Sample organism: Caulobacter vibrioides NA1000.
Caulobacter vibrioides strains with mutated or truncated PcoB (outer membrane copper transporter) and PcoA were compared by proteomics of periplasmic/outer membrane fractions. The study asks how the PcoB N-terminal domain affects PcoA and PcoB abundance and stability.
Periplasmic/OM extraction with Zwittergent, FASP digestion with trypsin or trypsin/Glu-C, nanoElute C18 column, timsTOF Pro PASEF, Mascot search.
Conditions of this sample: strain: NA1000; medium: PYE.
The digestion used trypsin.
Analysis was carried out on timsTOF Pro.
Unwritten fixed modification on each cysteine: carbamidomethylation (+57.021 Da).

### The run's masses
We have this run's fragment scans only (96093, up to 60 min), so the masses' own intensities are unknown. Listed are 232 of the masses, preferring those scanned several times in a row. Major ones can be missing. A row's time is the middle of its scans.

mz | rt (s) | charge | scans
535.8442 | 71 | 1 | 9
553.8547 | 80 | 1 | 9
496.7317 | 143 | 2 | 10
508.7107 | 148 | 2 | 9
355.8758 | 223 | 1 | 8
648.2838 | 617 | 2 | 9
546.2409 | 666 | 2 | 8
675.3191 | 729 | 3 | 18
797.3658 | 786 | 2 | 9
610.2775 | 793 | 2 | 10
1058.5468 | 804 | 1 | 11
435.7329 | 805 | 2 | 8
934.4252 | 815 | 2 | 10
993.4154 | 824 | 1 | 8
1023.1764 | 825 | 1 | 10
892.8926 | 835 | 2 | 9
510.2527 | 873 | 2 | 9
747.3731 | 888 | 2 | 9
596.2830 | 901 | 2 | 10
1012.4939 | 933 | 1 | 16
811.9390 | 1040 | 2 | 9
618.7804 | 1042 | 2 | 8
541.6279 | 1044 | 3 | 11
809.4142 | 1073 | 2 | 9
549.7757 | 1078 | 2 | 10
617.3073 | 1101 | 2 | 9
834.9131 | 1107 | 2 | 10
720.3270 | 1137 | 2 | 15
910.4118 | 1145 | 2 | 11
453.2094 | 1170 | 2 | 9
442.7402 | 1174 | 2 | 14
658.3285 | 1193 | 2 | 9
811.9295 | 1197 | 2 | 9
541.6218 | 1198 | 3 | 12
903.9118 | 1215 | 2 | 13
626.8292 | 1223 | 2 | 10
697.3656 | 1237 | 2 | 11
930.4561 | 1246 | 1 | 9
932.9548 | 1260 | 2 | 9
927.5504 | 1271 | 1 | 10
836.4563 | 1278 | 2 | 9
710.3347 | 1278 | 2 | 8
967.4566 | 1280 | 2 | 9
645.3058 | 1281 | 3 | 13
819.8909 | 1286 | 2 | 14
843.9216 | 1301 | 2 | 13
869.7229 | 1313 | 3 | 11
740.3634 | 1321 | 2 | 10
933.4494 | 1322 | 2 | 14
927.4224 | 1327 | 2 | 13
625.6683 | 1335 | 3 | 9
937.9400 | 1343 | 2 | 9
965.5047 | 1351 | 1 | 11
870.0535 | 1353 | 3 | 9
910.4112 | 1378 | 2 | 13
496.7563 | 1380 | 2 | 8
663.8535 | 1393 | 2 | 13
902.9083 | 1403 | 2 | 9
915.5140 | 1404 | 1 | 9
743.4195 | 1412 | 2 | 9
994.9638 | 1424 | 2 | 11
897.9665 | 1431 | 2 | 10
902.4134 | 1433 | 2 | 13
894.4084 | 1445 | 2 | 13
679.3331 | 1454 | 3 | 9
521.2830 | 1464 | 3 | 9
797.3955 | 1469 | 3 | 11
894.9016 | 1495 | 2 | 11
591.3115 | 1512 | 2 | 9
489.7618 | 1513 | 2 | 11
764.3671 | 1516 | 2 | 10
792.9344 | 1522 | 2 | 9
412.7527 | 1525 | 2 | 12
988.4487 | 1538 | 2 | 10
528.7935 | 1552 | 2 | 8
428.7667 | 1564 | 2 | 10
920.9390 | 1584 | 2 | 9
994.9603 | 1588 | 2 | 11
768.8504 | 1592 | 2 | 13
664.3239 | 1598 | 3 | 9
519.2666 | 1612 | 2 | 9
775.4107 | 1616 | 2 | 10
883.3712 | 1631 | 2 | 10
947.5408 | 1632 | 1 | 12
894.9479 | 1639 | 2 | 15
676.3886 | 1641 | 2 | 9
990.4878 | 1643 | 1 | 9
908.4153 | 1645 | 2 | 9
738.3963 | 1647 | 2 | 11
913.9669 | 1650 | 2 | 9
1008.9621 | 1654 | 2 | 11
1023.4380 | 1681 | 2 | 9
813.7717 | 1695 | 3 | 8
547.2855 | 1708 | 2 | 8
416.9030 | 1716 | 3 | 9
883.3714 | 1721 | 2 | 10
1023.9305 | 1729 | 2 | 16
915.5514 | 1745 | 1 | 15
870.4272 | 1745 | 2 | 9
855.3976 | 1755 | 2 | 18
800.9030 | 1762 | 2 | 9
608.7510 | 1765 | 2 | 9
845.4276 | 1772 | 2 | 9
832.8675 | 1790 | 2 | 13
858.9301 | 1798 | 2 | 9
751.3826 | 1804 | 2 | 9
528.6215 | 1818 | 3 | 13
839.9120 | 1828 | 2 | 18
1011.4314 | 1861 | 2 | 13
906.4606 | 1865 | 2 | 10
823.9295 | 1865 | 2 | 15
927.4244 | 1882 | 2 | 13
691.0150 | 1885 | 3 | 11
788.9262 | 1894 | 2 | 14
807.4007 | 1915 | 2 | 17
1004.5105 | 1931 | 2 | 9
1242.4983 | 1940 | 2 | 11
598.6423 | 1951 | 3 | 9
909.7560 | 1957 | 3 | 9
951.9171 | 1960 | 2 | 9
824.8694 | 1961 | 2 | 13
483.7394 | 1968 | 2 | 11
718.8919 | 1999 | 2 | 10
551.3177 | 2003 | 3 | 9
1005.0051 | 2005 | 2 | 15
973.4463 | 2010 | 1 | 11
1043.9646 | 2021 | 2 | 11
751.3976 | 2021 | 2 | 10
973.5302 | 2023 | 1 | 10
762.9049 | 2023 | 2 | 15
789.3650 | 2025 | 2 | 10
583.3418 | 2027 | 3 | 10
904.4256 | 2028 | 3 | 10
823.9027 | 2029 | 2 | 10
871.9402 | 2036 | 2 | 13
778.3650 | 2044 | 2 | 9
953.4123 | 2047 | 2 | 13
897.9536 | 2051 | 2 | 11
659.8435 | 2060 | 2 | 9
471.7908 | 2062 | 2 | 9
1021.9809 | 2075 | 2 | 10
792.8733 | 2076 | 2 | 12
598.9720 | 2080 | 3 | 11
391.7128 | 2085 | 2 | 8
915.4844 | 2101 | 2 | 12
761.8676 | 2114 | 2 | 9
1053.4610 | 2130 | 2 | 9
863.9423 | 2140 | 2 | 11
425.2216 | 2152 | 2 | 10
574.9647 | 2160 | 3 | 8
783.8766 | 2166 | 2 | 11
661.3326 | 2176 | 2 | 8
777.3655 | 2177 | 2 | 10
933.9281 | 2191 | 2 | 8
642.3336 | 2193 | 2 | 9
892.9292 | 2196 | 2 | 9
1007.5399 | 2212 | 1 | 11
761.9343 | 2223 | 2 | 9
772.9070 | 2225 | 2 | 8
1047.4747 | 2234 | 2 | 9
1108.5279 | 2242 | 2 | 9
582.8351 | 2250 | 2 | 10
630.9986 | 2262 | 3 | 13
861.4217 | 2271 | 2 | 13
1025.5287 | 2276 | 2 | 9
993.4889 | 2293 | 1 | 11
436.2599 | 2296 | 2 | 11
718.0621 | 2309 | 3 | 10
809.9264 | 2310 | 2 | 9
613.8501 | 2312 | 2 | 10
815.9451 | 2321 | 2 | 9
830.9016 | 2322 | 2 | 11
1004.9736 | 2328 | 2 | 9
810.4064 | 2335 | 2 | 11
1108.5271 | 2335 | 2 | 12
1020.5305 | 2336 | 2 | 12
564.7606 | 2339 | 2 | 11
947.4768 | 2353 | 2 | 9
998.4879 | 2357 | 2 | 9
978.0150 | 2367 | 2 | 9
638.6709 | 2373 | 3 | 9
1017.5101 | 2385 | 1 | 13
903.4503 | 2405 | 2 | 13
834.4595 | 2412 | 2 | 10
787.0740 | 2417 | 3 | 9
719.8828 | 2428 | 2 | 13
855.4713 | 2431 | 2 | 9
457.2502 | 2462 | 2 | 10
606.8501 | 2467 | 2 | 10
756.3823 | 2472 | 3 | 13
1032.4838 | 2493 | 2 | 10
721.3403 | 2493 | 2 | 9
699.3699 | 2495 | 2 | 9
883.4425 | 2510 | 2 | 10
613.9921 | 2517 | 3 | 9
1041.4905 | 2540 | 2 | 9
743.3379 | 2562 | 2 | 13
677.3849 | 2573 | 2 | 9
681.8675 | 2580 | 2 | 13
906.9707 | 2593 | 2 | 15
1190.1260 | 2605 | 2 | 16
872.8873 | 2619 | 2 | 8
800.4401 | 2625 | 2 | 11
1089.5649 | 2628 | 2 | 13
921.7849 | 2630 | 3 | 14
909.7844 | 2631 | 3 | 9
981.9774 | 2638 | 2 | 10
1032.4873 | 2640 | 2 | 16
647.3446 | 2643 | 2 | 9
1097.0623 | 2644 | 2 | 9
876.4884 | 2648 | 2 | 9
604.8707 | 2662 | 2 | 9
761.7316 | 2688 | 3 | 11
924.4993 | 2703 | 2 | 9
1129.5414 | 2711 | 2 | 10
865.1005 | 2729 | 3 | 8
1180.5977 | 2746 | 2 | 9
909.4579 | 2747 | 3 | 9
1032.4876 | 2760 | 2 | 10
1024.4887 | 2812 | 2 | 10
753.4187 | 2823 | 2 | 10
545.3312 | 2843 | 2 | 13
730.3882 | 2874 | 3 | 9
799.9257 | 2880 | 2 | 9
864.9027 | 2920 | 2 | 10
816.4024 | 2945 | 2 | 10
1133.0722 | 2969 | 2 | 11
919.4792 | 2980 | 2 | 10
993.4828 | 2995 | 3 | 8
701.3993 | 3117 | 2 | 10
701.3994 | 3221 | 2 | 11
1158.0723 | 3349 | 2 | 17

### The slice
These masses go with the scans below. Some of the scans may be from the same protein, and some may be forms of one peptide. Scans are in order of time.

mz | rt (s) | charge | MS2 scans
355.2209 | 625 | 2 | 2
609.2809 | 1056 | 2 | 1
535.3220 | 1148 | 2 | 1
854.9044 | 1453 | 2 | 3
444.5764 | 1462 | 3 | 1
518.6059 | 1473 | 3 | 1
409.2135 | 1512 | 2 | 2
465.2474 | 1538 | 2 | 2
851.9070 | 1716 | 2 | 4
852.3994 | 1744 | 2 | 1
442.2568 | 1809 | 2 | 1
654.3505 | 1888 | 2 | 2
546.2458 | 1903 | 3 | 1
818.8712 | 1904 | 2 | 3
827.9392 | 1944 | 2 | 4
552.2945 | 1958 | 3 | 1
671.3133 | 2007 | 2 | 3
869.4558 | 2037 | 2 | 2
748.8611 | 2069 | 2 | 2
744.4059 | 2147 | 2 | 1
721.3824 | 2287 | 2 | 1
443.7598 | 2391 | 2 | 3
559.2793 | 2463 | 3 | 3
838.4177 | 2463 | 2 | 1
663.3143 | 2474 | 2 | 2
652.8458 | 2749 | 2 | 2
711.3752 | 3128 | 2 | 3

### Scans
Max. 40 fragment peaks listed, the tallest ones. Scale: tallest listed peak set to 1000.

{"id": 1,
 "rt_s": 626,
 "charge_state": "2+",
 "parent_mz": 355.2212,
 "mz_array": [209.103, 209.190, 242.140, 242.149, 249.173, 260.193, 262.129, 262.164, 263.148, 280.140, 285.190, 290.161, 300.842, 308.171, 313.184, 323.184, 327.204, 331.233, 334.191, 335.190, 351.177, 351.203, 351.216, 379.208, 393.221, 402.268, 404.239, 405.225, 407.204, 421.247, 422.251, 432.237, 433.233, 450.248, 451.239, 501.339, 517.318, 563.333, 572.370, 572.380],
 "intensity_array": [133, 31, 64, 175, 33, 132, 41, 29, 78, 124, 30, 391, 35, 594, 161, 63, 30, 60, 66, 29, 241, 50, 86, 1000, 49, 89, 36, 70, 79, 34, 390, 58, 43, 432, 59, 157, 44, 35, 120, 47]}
Putative peptide: HAVAALK
Probability: 99%
From: Phosphate-specific transport system accessory protein PhoU homolog (phoU, B8GYG5)
Peak labels: 209.103 -> b2 | 242.149 -> int AVA | 260.193 -> y2 | 290.161 -> b3-H2O | 308.171 -> b3 | 313.184 -> int AVAA | 331.233 -> y3 | 351.216 -> a4 | 379.208 -> b4 | 402.268 -> y4 | 422.251 -> a5 | 432.237 -> b5-H2O | 450.248 -> b5 | 501.339 -> y5 | 563.333 -> b6 | 572.380 -> y6

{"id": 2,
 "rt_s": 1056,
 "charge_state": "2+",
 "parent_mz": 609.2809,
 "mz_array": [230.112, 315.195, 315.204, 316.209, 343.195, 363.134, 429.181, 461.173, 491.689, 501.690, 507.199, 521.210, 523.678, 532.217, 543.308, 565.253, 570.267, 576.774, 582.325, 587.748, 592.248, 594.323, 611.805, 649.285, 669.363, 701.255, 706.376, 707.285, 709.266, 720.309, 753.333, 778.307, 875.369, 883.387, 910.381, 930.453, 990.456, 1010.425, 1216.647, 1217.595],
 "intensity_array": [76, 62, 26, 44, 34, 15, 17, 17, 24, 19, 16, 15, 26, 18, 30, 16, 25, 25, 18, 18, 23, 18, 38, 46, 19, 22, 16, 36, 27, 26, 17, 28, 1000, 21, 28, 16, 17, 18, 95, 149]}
Putative peptide: TGAIPAADDACR
Probability: 99%
From: Acetyl esterase (CCNA_00810, A0A0H3C6L6)
Peak labels: 230.112 -> b3 | 343.195 -> b4 | 429.181 -> y8-H2O++ | 521.210 -> y4 | 582.325 -> b7 | 707.285 -> y6 | 778.307 -> y7 | 875.369 -> y8

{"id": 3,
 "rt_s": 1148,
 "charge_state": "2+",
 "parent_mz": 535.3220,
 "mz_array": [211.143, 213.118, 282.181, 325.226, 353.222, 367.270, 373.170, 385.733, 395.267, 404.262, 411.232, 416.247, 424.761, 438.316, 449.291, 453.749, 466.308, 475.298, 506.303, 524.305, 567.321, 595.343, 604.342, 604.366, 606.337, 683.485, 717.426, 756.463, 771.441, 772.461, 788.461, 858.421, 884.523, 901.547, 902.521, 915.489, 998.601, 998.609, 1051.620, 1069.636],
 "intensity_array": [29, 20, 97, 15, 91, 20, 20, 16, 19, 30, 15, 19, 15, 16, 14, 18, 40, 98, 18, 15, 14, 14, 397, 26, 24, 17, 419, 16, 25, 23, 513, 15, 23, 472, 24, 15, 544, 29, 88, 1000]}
Putative peptide: APLAIEATKR
Probability: 99%
From: Enoyl-CoA hydratase/isomerase (CCNA_03180, A0A0H3CBM9)
Peak labels: 211.143 -> int PL | 282.181 -> b3 | 325.226 -> a4 | 353.222 -> b4 | 385.733 -> y7-H2O++ | 395.267 -> int PLAI | 404.262 -> y3 | 466.308 -> b5 | 475.298 -> y4 | 524.305 -> int PLAIE | 595.343 -> b6 | 604.342 -> y5 | 717.426 -> y6 | 771.441 -> y7-NH3 | 788.461 -> y7 | 884.523 -> y8-NH3 | 901.547 -> y8 | 998.601 -> y9 | 1069.636 -> p

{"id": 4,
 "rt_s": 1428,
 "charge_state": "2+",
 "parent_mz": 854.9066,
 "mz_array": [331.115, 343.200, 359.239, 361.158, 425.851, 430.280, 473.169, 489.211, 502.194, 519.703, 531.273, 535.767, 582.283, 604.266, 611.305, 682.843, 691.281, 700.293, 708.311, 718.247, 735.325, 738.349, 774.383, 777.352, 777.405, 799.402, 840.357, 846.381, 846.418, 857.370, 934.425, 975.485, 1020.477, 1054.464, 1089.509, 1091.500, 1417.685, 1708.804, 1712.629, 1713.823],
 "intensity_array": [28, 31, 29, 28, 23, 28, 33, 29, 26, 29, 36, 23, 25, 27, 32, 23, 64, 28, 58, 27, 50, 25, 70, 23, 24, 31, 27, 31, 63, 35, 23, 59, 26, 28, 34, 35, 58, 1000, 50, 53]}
Putative peptide: YAGQSLDQACQGAIAR
Probability: 90%
From: Isoaspartyl peptidase (CCNA_00612, A0A0H3C7D4)
Peak labels: 359.239 -> y3 | 430.280 -> y4 | 489.211 -> b5-H2O | 735.325 -> b7 | 846.381 -> p-NH3++ | 846.418 -> y8 | 934.425 -> b9 | 1089.509 -> y10 | 1417.685 -> y13 | 1708.804 -> p

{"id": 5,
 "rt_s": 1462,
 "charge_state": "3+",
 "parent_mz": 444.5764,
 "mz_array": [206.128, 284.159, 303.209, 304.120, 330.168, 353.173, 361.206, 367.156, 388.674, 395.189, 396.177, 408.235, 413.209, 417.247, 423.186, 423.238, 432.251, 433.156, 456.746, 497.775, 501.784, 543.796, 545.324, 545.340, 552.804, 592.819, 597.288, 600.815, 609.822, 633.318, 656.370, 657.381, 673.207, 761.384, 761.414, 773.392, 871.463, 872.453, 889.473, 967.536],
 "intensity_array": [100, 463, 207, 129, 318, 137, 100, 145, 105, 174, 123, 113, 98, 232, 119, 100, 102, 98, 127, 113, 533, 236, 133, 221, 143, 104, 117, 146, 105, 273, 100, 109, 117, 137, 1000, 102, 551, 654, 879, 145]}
Putative peptide: LDTLQSEIERK
Probability: 99%
From: Phosphate-specific transport system accessory protein PhoU homolog (phoU, B8GYG5)
Peak labels: 303.209 -> y2 | 330.168 -> b3 | 432.251 -> y3 | 501.784 -> y8++ | 543.796 -> y9-NH3++ | 545.340 -> y4 | 600.815 -> y10-H2O++ | 609.822 -> y10++ | 656.370 -> y5-H2O | 761.414 -> y6 | 871.463 -> y7-H2O | 872.453 -> y7-NH3 | 889.473 -> y7

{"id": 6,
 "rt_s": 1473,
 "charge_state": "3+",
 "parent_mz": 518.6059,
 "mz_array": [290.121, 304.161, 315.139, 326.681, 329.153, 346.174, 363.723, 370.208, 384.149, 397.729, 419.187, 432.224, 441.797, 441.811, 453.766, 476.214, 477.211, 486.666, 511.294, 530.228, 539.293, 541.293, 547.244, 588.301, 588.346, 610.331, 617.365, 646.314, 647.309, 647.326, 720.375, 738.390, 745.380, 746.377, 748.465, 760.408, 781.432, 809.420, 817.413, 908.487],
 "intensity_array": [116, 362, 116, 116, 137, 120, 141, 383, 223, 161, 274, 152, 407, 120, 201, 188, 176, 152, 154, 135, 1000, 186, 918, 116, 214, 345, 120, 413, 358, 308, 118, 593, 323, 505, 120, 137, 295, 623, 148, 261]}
Putative peptide: RDGPLAQAVVAGDER
Probability: 99%
From: Phosphate-specific transport system accessory protein PhoU homolog (phoU, B8GYG5)
Peak labels: 304.161 -> y2 | 329.153 -> b3 | 370.208 -> int AQAV | 419.187 -> y3 | 476.214 -> y4 | 511.294 -> a5 | 530.228 -> y5-NH3 | 539.293 -> b5 | 547.244 -> y5 | 610.331 -> b6 | 646.314 -> y6 | 720.375 -> b7-H2O | 738.390 -> b7 | 745.380 -> y7 | 781.432 -> a8 | 809.420 -> b8 | 908.487 -> b9

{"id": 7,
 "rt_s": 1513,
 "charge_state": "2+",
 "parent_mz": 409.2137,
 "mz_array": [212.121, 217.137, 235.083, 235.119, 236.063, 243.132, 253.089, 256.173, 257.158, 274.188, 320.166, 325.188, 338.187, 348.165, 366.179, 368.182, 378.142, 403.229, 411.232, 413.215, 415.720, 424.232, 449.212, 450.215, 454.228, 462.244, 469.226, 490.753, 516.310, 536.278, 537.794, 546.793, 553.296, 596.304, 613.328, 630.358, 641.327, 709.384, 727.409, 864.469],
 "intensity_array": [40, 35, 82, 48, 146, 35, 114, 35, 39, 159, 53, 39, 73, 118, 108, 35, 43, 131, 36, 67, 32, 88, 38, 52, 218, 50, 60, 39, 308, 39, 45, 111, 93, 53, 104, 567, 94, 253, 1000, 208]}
Putative peptide: unassigned
Some peaks fit a peptide that may have been co-isolated: MLDHPNIEVR, charge 3, m/z 408.54; its peaks: 274.188 -> y2 | 403.229 -> y3 | 516.310 -> y4 | 630.358 -> y5 | 727.409 -> y6 | 864.469 -> y7

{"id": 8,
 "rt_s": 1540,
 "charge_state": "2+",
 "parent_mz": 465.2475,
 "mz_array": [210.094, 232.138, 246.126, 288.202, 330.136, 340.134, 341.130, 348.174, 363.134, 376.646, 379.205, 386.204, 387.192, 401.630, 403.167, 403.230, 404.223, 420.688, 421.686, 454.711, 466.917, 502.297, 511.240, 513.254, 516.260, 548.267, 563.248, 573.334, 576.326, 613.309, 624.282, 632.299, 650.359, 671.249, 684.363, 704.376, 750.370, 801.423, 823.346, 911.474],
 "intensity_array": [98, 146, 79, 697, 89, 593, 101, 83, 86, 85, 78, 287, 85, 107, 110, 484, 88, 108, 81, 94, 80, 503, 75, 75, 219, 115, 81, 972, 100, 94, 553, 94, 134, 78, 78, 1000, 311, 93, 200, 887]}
Putative peptide: QPMAVDLR
Probability: 99%
From: Phosphate-specific transport system accessory protein PhoU homolog (phoU, B8GYG5)
Peak labels: 288.202 -> y2 | 340.134 -> b3-NH3 | 386.204 -> y3-NH3 | 403.230 -> y3 | 502.297 -> y4 | 573.334 -> y5 | 624.282 -> b6-H2O | 704.376 -> y6 | 801.423 -> y7

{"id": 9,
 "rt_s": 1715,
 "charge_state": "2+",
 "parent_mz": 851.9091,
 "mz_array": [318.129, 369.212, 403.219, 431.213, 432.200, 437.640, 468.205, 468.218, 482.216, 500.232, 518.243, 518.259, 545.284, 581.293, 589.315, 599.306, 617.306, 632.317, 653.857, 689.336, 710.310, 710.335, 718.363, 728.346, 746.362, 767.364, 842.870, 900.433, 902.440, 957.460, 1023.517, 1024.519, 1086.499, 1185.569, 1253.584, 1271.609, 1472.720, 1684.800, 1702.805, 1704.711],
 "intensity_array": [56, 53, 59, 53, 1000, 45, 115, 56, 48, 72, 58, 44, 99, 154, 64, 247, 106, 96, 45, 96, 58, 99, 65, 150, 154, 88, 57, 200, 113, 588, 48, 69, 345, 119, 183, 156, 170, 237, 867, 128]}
Putative peptide: TESLSVEGPNGSIPCR
Probability: 99%
From: Acetyl esterase (CCNA_00810, A0A0H3C6L6)
Peak labels: 318.129 -> b3 | 403.219 -> a4 | 431.213 -> b4 | 432.200 -> y3 | 500.232 -> b5-H2O | 518.243 -> b5 | 545.284 -> y4 | 589.315 -> a6 | 599.306 -> b6-H2O | 617.306 -> b6 | 632.317 -> y5 | 689.336 -> y6 | 718.363 -> a7 | 728.346 -> b7-H2O | 746.362 -> b7 | 900.433 -> b9 | 957.460 -> y9 | 1086.499 -> y10 | 1185.569 -> y11 | 1253.584 -> b13-H2O | 1271.609 -> b13 | 1472.720 -> y14 | 1702.805 -> p

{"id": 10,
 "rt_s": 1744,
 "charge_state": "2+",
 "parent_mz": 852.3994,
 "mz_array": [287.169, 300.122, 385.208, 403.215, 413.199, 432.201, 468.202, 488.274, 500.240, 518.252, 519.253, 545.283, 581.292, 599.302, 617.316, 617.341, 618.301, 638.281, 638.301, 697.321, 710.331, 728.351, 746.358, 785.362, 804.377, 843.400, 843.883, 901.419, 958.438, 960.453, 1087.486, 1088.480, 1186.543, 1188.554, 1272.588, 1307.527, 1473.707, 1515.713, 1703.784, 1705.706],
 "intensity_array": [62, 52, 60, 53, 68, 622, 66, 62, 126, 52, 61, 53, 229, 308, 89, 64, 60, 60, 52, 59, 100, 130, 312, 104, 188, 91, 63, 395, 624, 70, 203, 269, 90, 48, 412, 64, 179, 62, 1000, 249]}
Compared with scan 9, the neutral mass is about 0.98 Da heavier. Recurring here: that scan's b5, b6, b7, y3 and y4. Moved by the same mass: scan 9's b13 to 1272.588, y9 to 958.438, y10 to 1087.486, y11 to 1186.543, y14 to 1473.707.
Putative peptide: TESLSVEGPN[+0.9840]GSIPCR
Probability: 90%
From: Acetyl esterase (CCNA_00810, A0A0H3C6L6)
Peak labels: 300.122 -> b3-H2O | 413.199 -> b4-H2O | 432.201 -> y3 | 500.240 -> b5-H2O | 518.252 -> b5 | 545.283 -> y4 | 599.302 -> b6-H2O | 617.316 -> b6 | 728.351 -> b7-H2O | 746.358 -> b7 | 785.362 -> b8-H2O | 804.377 -> y7 | 843.400 -> p-H2O++ | 843.883 -> p-NH3++ | 901.419 -> y8 | 958.438 -> y9 | 1087.486 -> y10 | 1088.480 -> y10 isotope | 1186.543 -> y11 | 1272.588 -> b13 | 1473.707 -> y14 | 1703.784 -> p

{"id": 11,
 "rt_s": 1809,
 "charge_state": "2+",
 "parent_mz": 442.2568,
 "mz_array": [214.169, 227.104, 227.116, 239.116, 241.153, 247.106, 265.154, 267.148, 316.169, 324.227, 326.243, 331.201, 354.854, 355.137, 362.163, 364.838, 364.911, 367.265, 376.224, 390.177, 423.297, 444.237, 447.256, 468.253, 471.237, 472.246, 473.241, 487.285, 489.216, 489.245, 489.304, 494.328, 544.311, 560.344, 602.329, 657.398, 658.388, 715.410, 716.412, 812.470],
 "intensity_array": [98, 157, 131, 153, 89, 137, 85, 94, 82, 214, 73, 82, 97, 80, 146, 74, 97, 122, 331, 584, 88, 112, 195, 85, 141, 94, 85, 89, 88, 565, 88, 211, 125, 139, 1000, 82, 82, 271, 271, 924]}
Putative peptide: APLIVYAH
Probability: 99%
From: Acetyl esterase (CCNA_00810, A0A0H3C6L6)
Peak labels: 227.116 -> y2 | 324.227 -> int PLI | 326.243 -> int LIV | 376.224 -> int IVY | 390.177 -> y3 | 423.297 -> int PLIV | 471.237 -> y4-H2O | 489.245 -> y4 | 489.304 -> int LIVY | 494.328 -> b5 | 602.329 -> y5 | 657.398 -> b6 | 715.410 -> y6 | 812.470 -> y7

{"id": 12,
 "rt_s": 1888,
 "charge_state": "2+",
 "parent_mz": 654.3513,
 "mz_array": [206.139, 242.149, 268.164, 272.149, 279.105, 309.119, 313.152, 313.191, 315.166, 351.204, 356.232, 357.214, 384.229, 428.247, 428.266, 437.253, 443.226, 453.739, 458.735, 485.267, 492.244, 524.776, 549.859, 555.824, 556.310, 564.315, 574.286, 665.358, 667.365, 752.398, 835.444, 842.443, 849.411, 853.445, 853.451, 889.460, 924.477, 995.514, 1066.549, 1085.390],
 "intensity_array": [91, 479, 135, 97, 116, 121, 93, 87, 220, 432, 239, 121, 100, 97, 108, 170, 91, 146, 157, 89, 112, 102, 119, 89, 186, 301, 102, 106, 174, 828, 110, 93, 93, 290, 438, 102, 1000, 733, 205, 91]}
Putative peptide: GALAAATSTGGVFGK
Probability: 99%
From: Isoaspartyl peptidase (CCNA_00612, A0A0H3C7D4)
Peak labels: 242.149 -> b3 | 313.191 -> b4 | 315.166 -> int AAAT | 351.204 -> y3 | 356.232 -> a5 | 384.229 -> b5 | 437.253 -> b6-H2O | 453.739 -> y10-H2O++ | 524.776 -> y12-H2O++ | 556.310 -> b7 | 564.315 -> y6 | 665.358 -> y7 | 752.398 -> y8 | 835.444 -> y9-H2O | 853.445 -> y9 | 924.477 -> y10 | 995.514 -> y11 | 1066.549 -> y12

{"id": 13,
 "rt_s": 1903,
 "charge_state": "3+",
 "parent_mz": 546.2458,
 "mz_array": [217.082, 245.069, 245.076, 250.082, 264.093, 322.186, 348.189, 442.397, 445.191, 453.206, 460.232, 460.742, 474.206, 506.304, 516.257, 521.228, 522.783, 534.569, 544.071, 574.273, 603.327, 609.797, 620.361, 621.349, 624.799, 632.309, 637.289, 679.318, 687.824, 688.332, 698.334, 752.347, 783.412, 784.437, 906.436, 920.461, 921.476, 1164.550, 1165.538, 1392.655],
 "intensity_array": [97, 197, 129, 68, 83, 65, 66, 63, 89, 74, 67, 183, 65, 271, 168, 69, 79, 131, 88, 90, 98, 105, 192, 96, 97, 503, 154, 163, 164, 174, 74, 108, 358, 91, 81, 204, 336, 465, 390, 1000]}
Putative peptide: DEEVDEHYNAIFR
Probability: 99%
From: Phosphate-specific transport system accessory protein PhoU homolog (phoU, B8GYG5)
Peak labels: 217.082 -> a2 | 245.076 -> b2 | 322.186 -> y2 | 460.742 -> y7++ | 506.304 -> y4 | 516.257 -> y8-H2O++ | 574.273 -> y9-NH3++ | 603.327 -> y5-NH3 | 620.361 -> y5 | 632.309 -> y10++ | 687.824 -> y11-H2O++ | 688.332 -> y11-H2O++ isotope | 752.347 -> y12-H2O++ | 783.412 -> y6 | 920.461 -> y7 | 1164.550 -> y9 | 1392.655 -> y11

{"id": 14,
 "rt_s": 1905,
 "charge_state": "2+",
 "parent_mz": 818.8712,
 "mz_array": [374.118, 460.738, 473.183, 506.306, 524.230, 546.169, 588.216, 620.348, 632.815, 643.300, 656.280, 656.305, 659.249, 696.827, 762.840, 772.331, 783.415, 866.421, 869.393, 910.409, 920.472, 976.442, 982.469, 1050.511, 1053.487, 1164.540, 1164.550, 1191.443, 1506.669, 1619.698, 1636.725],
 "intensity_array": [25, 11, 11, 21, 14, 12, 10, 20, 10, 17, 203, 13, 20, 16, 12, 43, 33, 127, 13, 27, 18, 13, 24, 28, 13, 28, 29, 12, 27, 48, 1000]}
The same neutral mass as scan 13, in a different charge state and at about the same time. Recurring here: scan 13's y4, y5, y6, y7, y7++ and y9.
Putative peptide: DEEVDEHYNAIFR
Probability: 90%
From: Phosphate-specific transport system accessory protein PhoU homolog (phoU, B8GYG5)
Peak labels: 374.118 -> b3 | 460.738 -> y7++ | 473.183 -> b4 | 506.306 -> y4 | 588.216 -> b5 | 620.348 -> y5 | 696.827 -> y11++ | 783.415 -> y6 | 920.472 -> y7 | 1164.540 -> y9 | 1636.725 -> p

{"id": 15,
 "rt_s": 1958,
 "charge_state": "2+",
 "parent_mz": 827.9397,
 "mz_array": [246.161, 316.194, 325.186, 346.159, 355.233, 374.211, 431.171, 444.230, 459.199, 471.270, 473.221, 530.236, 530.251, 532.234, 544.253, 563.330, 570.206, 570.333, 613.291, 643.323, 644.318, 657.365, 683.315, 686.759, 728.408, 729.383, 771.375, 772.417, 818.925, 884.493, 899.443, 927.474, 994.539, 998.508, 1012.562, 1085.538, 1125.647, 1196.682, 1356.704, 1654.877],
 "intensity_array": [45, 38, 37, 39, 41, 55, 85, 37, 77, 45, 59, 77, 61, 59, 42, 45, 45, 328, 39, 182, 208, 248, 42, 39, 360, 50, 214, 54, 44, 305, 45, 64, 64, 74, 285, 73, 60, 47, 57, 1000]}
Putative peptide: AGAVCAIQGVASPVGAAR
Probability: 99%
From: Isoaspartyl peptidase (CCNA_00612, A0A0H3C7D4)
Peak labels: 246.161 -> y2 | 325.186 -> int PVGA | 374.211 -> y4 | 444.230 -> int VCAI | 459.199 -> b5 | 473.221 -> int CAIQ | 530.236 -> b6 | 563.330 -> y12++ | 570.333 -> y6 | 643.323 -> b7 | 657.365 -> y7 | 728.408 -> y8 | 771.375 -> b8 | 818.925 -> p-H2O++ | 884.493 -> y10 | 927.474 -> b10 | 994.539 -> y11-H2O | 998.508 -> b11 | 1012.562 -> y11 | 1085.538 -> b12 | 1125.647 -> y12 | 1196.682 -> y13 | 1356.704 -> y14 | 1654.877 -> p

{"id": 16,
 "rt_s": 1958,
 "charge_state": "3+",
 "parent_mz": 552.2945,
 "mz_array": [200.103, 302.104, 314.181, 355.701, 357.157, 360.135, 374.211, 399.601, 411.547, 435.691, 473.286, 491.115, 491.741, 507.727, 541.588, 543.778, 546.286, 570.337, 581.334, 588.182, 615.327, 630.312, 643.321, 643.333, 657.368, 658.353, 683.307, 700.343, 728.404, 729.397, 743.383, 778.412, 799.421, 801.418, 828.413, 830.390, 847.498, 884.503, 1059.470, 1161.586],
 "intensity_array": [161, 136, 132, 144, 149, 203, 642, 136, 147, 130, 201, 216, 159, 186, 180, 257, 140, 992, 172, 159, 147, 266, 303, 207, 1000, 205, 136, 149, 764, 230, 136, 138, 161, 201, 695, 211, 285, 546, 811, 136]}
Same neutral mass as scan 15, in a different charge state and at about the same time. Recurring here: that scan's b7, y4, y6, y7, y8 and y10.
Putative peptide: AGAVCAIQGVASPVGAAR
Probability: 99%
From: Isoaspartyl peptidase (CCNA_00612, A0A0H3C7D4)
Peak labels: 200.103 -> b3 | 355.701 -> y8-H2O++ | 374.211 -> y4 | 473.286 -> y5 | 546.286 -> p-H2O+++ | 570.337 -> y6 | 615.327 -> a7 | 643.321 -> b7 | 657.368 -> y7 | 728.404 -> y8 | 828.413 -> b9 | 884.503 -> y10

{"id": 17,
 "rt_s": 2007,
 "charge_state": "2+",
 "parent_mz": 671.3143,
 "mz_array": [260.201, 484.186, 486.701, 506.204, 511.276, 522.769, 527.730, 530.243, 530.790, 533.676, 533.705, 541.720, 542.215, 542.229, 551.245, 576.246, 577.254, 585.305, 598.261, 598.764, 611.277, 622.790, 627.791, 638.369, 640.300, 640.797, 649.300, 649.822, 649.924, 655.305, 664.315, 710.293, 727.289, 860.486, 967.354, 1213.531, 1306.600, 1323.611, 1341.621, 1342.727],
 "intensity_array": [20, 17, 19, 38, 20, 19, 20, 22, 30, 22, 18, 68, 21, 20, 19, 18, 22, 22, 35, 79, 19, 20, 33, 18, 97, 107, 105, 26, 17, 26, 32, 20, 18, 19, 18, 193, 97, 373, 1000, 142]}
Putative peptide: ELLTYM[+15.9949]MGDPR
Probability: 35%
Other candidates: ELLTYMM[+15.9949]GDPR (25%); none of these (40%)
These differ only in where the modification sits.
From: Phosphate-specific transport system accessory protein PhoU homolog (phoU, B8GYG5), if the peptide is right
Peak labels for the first candidate: 1341.621 -> p

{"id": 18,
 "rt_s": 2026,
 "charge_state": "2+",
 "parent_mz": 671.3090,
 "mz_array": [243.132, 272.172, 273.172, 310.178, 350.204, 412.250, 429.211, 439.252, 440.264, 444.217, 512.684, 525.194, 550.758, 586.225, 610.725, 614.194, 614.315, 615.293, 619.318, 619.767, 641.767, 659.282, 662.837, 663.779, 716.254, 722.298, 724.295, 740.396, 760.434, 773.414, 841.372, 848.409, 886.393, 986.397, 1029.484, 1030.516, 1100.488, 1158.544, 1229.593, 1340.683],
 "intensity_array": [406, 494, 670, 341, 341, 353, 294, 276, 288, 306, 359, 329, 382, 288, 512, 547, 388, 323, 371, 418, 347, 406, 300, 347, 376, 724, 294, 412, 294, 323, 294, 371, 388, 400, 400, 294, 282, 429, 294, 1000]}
Putative peptide: ELLTYMM[+15.9949]GDPR
Probability: 55%
Other candidates: ELLTYM[+15.9949]MGDPR (40%)
These differ only in where the modification sits.
From: Phosphate-specific transport system accessory protein PhoU homolog (phoU, B8GYG5)
Peak labels for the first candidate: 243.132 -> b2 | 272.172 -> y2 | 439.252 -> b4-H2O | 444.217 -> y4 | 722.298 -> y6 | 986.397 -> y8

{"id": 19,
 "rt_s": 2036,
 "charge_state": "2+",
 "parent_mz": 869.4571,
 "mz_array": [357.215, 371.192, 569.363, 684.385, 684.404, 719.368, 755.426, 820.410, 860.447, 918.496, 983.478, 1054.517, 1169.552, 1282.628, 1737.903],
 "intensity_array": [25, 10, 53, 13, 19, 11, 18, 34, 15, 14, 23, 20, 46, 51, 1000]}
Putative peptide: LKDVLDAYTTSDLQR
Probability: 99%
From: Phosphate-specific transport system accessory protein PhoU homolog (phoU, B8GYG5)
Peak labels: 357.215 -> b3 | 569.363 -> b5 | 684.385 -> b6 | 719.368 -> y6 | 755.426 -> b7 | 820.410 -> y7 | 860.447 -> p-H2O++ | 918.496 -> b8 | 983.478 -> y8 | 1054.517 -> y9 | 1169.552 -> y10 | 1282.628 -> y11 | 1737.903 -> p

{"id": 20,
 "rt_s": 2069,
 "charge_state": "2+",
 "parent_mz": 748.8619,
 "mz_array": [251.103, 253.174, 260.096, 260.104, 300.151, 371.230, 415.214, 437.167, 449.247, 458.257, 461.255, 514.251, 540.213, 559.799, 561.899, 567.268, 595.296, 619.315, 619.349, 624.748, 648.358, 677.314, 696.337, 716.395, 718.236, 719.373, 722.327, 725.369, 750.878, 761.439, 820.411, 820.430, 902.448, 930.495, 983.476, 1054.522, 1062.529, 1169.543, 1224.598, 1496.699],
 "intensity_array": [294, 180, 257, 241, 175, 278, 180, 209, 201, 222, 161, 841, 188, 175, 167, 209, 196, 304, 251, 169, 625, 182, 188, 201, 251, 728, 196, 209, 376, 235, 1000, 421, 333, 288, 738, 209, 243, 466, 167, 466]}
Compared with scan 19, this peptide measures about 241.19 Da lighter. Shared peaks include that scan's y6, y7, y8, y9 and y10. Moved by the same mass: scan 19's b8 to 677.314 (b6 here).
Putative peptide: DVLDAYTTSDLQR
Probability: 90%
From: Phosphate-specific transport system accessory protein PhoU homolog (phoU, B8GYG5)
Peak labels: 514.251 -> b5 | 677.314 -> b6 | 719.373 -> y6 | 820.411 -> y7 | 983.476 -> y8 | 1054.522 -> y9 | 1169.543 -> y10

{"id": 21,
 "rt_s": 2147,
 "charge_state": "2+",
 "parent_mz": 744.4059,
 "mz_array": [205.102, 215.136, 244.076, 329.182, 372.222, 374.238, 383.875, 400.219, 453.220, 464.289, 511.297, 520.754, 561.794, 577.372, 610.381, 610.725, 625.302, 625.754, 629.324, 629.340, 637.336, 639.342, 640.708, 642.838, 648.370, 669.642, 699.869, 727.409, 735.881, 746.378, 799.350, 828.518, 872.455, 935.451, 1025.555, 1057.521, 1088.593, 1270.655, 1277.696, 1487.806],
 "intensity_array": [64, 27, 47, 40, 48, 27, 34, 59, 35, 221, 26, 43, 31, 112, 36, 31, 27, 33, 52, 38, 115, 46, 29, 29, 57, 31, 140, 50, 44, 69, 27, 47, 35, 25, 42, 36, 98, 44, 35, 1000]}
Putative peptide: TINACTHLLFVAK
Probability: 99%
From: Phosphate-specific transport system accessory protein PhoU homolog (phoU, B8GYG5)
Peak labels: 215.136 -> b2 | 329.182 -> b3 | 372.222 -> a4 | 400.219 -> b4 | 464.289 -> y4 | 577.372 -> y5 | 637.336 -> y11++ | 735.881 -> p-NH3++ | 1088.593 -> y9 | 1270.655 -> b11 | 1487.806 -> p

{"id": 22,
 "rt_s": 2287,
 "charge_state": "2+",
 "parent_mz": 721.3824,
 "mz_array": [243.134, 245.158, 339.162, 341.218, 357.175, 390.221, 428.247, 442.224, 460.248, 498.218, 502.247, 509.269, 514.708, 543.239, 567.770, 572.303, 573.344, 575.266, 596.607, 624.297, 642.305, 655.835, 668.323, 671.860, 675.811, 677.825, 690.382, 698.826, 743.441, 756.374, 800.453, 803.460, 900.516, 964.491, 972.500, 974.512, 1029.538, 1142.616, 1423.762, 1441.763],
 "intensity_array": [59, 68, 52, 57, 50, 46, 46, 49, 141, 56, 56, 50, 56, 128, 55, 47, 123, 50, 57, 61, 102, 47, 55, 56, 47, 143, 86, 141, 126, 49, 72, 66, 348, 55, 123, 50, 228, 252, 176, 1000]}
Putative peptide: IGELGGDGGLIAVDR
Probability: 99%
From: Isoaspartyl peptidase (CCNA_00612, A0A0H3C7D4)
Peak labels: 341.218 -> int GGLI | 357.175 -> int GELG | 460.248 -> y4 | 509.269 -> b6-H2O | 573.344 -> y5 | 624.297 -> b7-H2O | 642.305 -> b7 | 655.835 -> y14-H2O++ | 743.441 -> y7 | 800.453 -> y8 | 964.491 -> b11-H2O | 972.500 -> y10 | 1029.538 -> y11 | 1142.616 -> y12 | 1441.763 -> p

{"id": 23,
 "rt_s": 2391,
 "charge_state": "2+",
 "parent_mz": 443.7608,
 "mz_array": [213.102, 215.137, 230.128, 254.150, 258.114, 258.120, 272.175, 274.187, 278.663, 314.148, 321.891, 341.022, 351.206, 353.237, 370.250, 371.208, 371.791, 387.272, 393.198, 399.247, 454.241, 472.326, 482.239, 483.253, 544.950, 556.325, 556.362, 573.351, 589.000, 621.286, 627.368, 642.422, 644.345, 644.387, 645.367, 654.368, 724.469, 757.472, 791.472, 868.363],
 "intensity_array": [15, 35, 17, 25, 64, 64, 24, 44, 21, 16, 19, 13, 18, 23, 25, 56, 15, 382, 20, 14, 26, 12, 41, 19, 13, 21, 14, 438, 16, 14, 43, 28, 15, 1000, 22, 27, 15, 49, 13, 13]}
Putative peptide: EIAWLVR
Probability: 99%
From: Acetyl esterase (CCNA_00810, A0A0H3C6L6)
Peak labels: 215.137 -> a2 | 274.187 -> y2 | 278.663 -> y4-NH3++ | 371.208 -> int IAW | 387.272 -> y3 | 482.239 -> b4-H2O | 556.325 -> y4-NH3 | 573.351 -> y4 | 644.387 -> y5 | 757.472 -> y6

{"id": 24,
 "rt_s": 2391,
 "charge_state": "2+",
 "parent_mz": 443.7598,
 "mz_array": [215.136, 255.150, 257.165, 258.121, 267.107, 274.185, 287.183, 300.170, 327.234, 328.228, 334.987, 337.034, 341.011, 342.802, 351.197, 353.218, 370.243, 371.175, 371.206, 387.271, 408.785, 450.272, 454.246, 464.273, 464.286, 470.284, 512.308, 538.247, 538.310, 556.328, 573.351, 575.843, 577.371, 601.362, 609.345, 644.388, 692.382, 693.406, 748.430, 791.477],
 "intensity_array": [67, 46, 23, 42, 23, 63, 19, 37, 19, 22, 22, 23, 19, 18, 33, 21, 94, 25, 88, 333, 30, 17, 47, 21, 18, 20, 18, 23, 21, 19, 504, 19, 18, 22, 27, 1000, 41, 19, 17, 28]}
Same precursor as scan 23 and at about the same time. Shared peaks include scan 23's y2, y3, y4 and y5.
Putative peptide: EIAWLVR
Probability: 98%
From: Acetyl esterase (CCNA_00810, A0A0H3C6L6)
Peak labels: 215.136 -> a2 | 257.165 -> y2-NH3 | 274.185 -> y2 | 287.183 -> y4++ | 300.170 -> int WL | 370.243 -> y3-NH3 | 371.206 -> int IAW | 387.271 -> y3 | 556.328 -> y4-NH3 | 573.351 -> y4 | 644.388 -> y5

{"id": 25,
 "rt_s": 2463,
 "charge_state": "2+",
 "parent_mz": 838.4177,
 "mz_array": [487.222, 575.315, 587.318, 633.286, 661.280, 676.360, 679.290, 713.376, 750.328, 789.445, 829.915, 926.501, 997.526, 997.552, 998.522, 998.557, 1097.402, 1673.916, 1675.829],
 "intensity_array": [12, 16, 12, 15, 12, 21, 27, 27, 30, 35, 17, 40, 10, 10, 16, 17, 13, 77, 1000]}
Putative peptide: SYGEELAHLTAEVTR
Probability: 90%
From: Phosphate-specific transport system accessory protein PhoU homolog (phoU, B8GYG5)
Peak labels: 575.315 -> y5 | 661.280 -> b6-H2O | 676.360 -> y6 | 679.290 -> b6 | 713.376 -> y13++ | 750.328 -> b7 | 789.445 -> y7 | 829.915 -> p-NH3++ | 926.501 -> y8 | 997.552 -> y9 | 1675.829 -> p

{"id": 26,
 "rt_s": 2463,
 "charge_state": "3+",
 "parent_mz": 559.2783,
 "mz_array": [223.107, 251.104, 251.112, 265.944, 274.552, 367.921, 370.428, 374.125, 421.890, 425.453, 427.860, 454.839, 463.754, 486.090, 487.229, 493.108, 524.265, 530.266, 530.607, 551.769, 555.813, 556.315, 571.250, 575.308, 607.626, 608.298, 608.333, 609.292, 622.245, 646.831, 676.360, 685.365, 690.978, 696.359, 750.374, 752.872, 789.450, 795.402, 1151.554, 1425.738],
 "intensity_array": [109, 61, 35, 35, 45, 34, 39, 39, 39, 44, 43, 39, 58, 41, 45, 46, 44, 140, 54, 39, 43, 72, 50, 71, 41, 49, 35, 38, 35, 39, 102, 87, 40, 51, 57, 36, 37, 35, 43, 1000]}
Same neutral mass as scan 25, at another charge and at about the same time. Shared peaks include scan 25's y5, y6 and y7.
Putative peptide: SYGEELAHLTAEVTR
Probability: 90%
From: Phosphate-specific transport system accessory protein PhoU homolog (phoU, B8GYG5)
Peak labels: 223.107 -> a2 | 251.104 -> b2 | 463.754 -> y8++ | 530.266 -> y14+++ | 555.813 -> y10++ | 575.308 -> y5 | 676.360 -> y6 | 789.450 -> y7 | 1425.738 -> y13

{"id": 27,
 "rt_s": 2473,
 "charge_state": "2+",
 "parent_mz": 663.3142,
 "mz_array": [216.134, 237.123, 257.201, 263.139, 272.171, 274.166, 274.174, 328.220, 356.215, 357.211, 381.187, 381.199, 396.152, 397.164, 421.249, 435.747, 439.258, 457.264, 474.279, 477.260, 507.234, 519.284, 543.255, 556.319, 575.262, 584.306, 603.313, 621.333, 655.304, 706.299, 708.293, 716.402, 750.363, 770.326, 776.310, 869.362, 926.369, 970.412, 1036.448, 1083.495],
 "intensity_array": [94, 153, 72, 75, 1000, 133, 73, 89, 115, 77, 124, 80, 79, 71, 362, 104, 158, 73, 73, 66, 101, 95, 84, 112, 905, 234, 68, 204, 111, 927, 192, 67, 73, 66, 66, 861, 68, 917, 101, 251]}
Putative peptide: ELLTYMMGDPR
Probability: 99%
From: Phosphate-specific transport system accessory protein PhoU homolog (phoU, B8GYG5)
Peak labels: 272.171 -> y2 | 328.220 -> a3 | 356.215 -> b3 | 439.258 -> b4-H2O | 457.264 -> b4 | 575.262 -> y5 | 706.299 -> y6 | 869.362 -> y7 | 970.412 -> y8 | 1036.448 -> b9-H2O | 1083.495 -> y9

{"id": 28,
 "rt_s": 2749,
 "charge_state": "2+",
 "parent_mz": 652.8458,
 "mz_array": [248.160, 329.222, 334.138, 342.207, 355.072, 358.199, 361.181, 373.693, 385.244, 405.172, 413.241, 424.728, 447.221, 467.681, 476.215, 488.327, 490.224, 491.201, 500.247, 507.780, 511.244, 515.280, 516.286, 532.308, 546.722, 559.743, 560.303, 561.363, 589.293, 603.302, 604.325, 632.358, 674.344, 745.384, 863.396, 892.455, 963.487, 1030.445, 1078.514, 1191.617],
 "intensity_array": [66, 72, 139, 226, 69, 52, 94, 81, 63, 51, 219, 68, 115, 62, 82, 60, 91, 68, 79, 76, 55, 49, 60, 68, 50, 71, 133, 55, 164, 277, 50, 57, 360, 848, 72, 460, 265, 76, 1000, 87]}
Putative peptide: LLDAFAAIEADR
Probability: 99%
From: Enoyl-CoA hydratase/isomerase (CCNA_03180, A0A0H3CBM9)
Peak labels: 334.138 -> int DAF | 342.207 -> b3 | 361.181 -> y3 | 385.244 -> a4 | 413.241 -> b4 | 447.221 -> int LDAF | 490.224 -> y4 | 532.308 -> a5 | 560.303 -> b5 | 603.302 -> y5 | 674.344 -> y6 | 745.384 -> y7 | 892.455 -> y8 | 963.487 -> y9 | 1078.514 -> y10 | 1191.617 -> y11

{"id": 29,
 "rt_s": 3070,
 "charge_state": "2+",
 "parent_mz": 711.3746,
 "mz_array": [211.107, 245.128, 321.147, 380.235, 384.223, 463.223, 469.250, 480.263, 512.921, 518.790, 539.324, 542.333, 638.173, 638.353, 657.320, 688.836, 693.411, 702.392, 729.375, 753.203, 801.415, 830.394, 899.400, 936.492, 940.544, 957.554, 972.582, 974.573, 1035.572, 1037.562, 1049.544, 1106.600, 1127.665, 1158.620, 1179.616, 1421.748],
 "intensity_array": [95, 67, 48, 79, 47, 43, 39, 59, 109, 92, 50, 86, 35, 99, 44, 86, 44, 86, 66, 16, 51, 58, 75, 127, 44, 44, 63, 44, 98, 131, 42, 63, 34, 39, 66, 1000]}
Putative peptide: FPAGLEDVLAAYR
Probability: 90%
From: Acetyl esterase (CCNA_00810, A0A0H3C6L6)
Peak labels: 480.263 -> y4 | 936.492 -> y8 | 1106.600 -> y10

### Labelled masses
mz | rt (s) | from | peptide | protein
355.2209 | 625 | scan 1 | HAVAALK | phoU
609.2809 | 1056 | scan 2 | TGAIPAADDACR | Acetyl esterase (A0A0H3C6L6)
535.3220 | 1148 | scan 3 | APLAIEATKR | Enoyl-CoA hydratase/isomerase (A0A0H3CBM9)
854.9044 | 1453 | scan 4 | YAGQSLDQACQGAIAR | Isoaspartyl peptidase (A0A0H3C7D4)
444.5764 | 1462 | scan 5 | LDTLQSEIERK | phoU
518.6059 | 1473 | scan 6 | RDGPLAQAVVAGDER | phoU
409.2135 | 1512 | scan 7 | no label | -
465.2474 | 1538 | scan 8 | QPMAVDLR | phoU
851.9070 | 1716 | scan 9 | TESLSVEGPNGSIPCR | Acetyl esterase (A0A0H3C6L6)
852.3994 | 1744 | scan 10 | TESLSVEGPN[+0.9840]GSIPCR | Acetyl esterase (A0A0H3C6L6)
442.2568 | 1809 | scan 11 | APLIVYAH | Acetyl esterase (A0A0H3C6L6)
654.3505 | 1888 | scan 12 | GALAAATSTGGVFGK | Isoaspartyl peptidase (A0A0H3C7D4)
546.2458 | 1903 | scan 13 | DEEVDEHYNAIFR | phoU
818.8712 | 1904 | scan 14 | DEEVDEHYNAIFR | phoU
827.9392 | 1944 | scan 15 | AGAVCAIQGVASPVGAAR | Isoaspartyl peptidase (A0A0H3C7D4)
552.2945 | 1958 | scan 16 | AGAVCAIQGVASPVGAAR | Isoaspartyl peptidase (A0A0H3C7D4)
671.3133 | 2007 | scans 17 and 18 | ELLTYMM[+15.9949]GDPR (site uncertain) | phoU
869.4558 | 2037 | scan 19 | LKDVLDAYTTSDLQR | phoU
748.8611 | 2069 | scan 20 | DVLDAYTTSDLQR | phoU
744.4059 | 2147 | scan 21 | TINACTHLLFVAK | phoU
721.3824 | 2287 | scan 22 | IGELGGDGGLIAVDR | Isoaspartyl peptidase (A0A0H3C7D4)
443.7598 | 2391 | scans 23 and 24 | EIAWLVR | Acetyl esterase (A0A0H3C6L6)
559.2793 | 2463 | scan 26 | SYGEELAHLTAEVTR | phoU
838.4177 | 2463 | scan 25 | SYGEELAHLTAEVTR | phoU
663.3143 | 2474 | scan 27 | ELLTYMMGDPR | phoU
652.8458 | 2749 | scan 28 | LLDAFAAIEADR | Enoyl-CoA hydratase/isomerase (A0A0H3CBM9)
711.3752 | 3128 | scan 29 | FPAGLEDVLAAYR | Acetyl esterase (A0A0H3C6L6)

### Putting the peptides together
- Scans 1, 5, 6, 8, 13, 14, 18, 19, 20, 21, 25, 26 and 27: 10 peptides of Phosphate-specific transport system accessory protein PhoU homolog (phoU, B8GYG5). These scans cover residues 8-22, 41-66, 75-89, 135-149 and 157-193 of its 230 residues. Scan 17 may belong here too.
- Scans 2, 9, 10, 11, 23, 24 and 29: 5 peptides of Acetyl esterase (CCNA_00810, A0A0H3C6L6). These scans cover residues 116-131, 142-149, 189-201 and 354-372 of its 380 residues.
- Scans 3 and 28: 2 peptides of Enoyl-CoA hydratase/isomerase (CCNA_03180, A0A0H3CBM9). These scans cover residues 32-43 and 195-204 of its 243 residues.
- Scans 4, 12, 15, 16 and 22: 4 peptides of Isoaspartyl peptidase (CCNA_00612, A0A0H3C7D4). These scans cover residues 91-108, 175-189 and 236-266 of its 294 residues.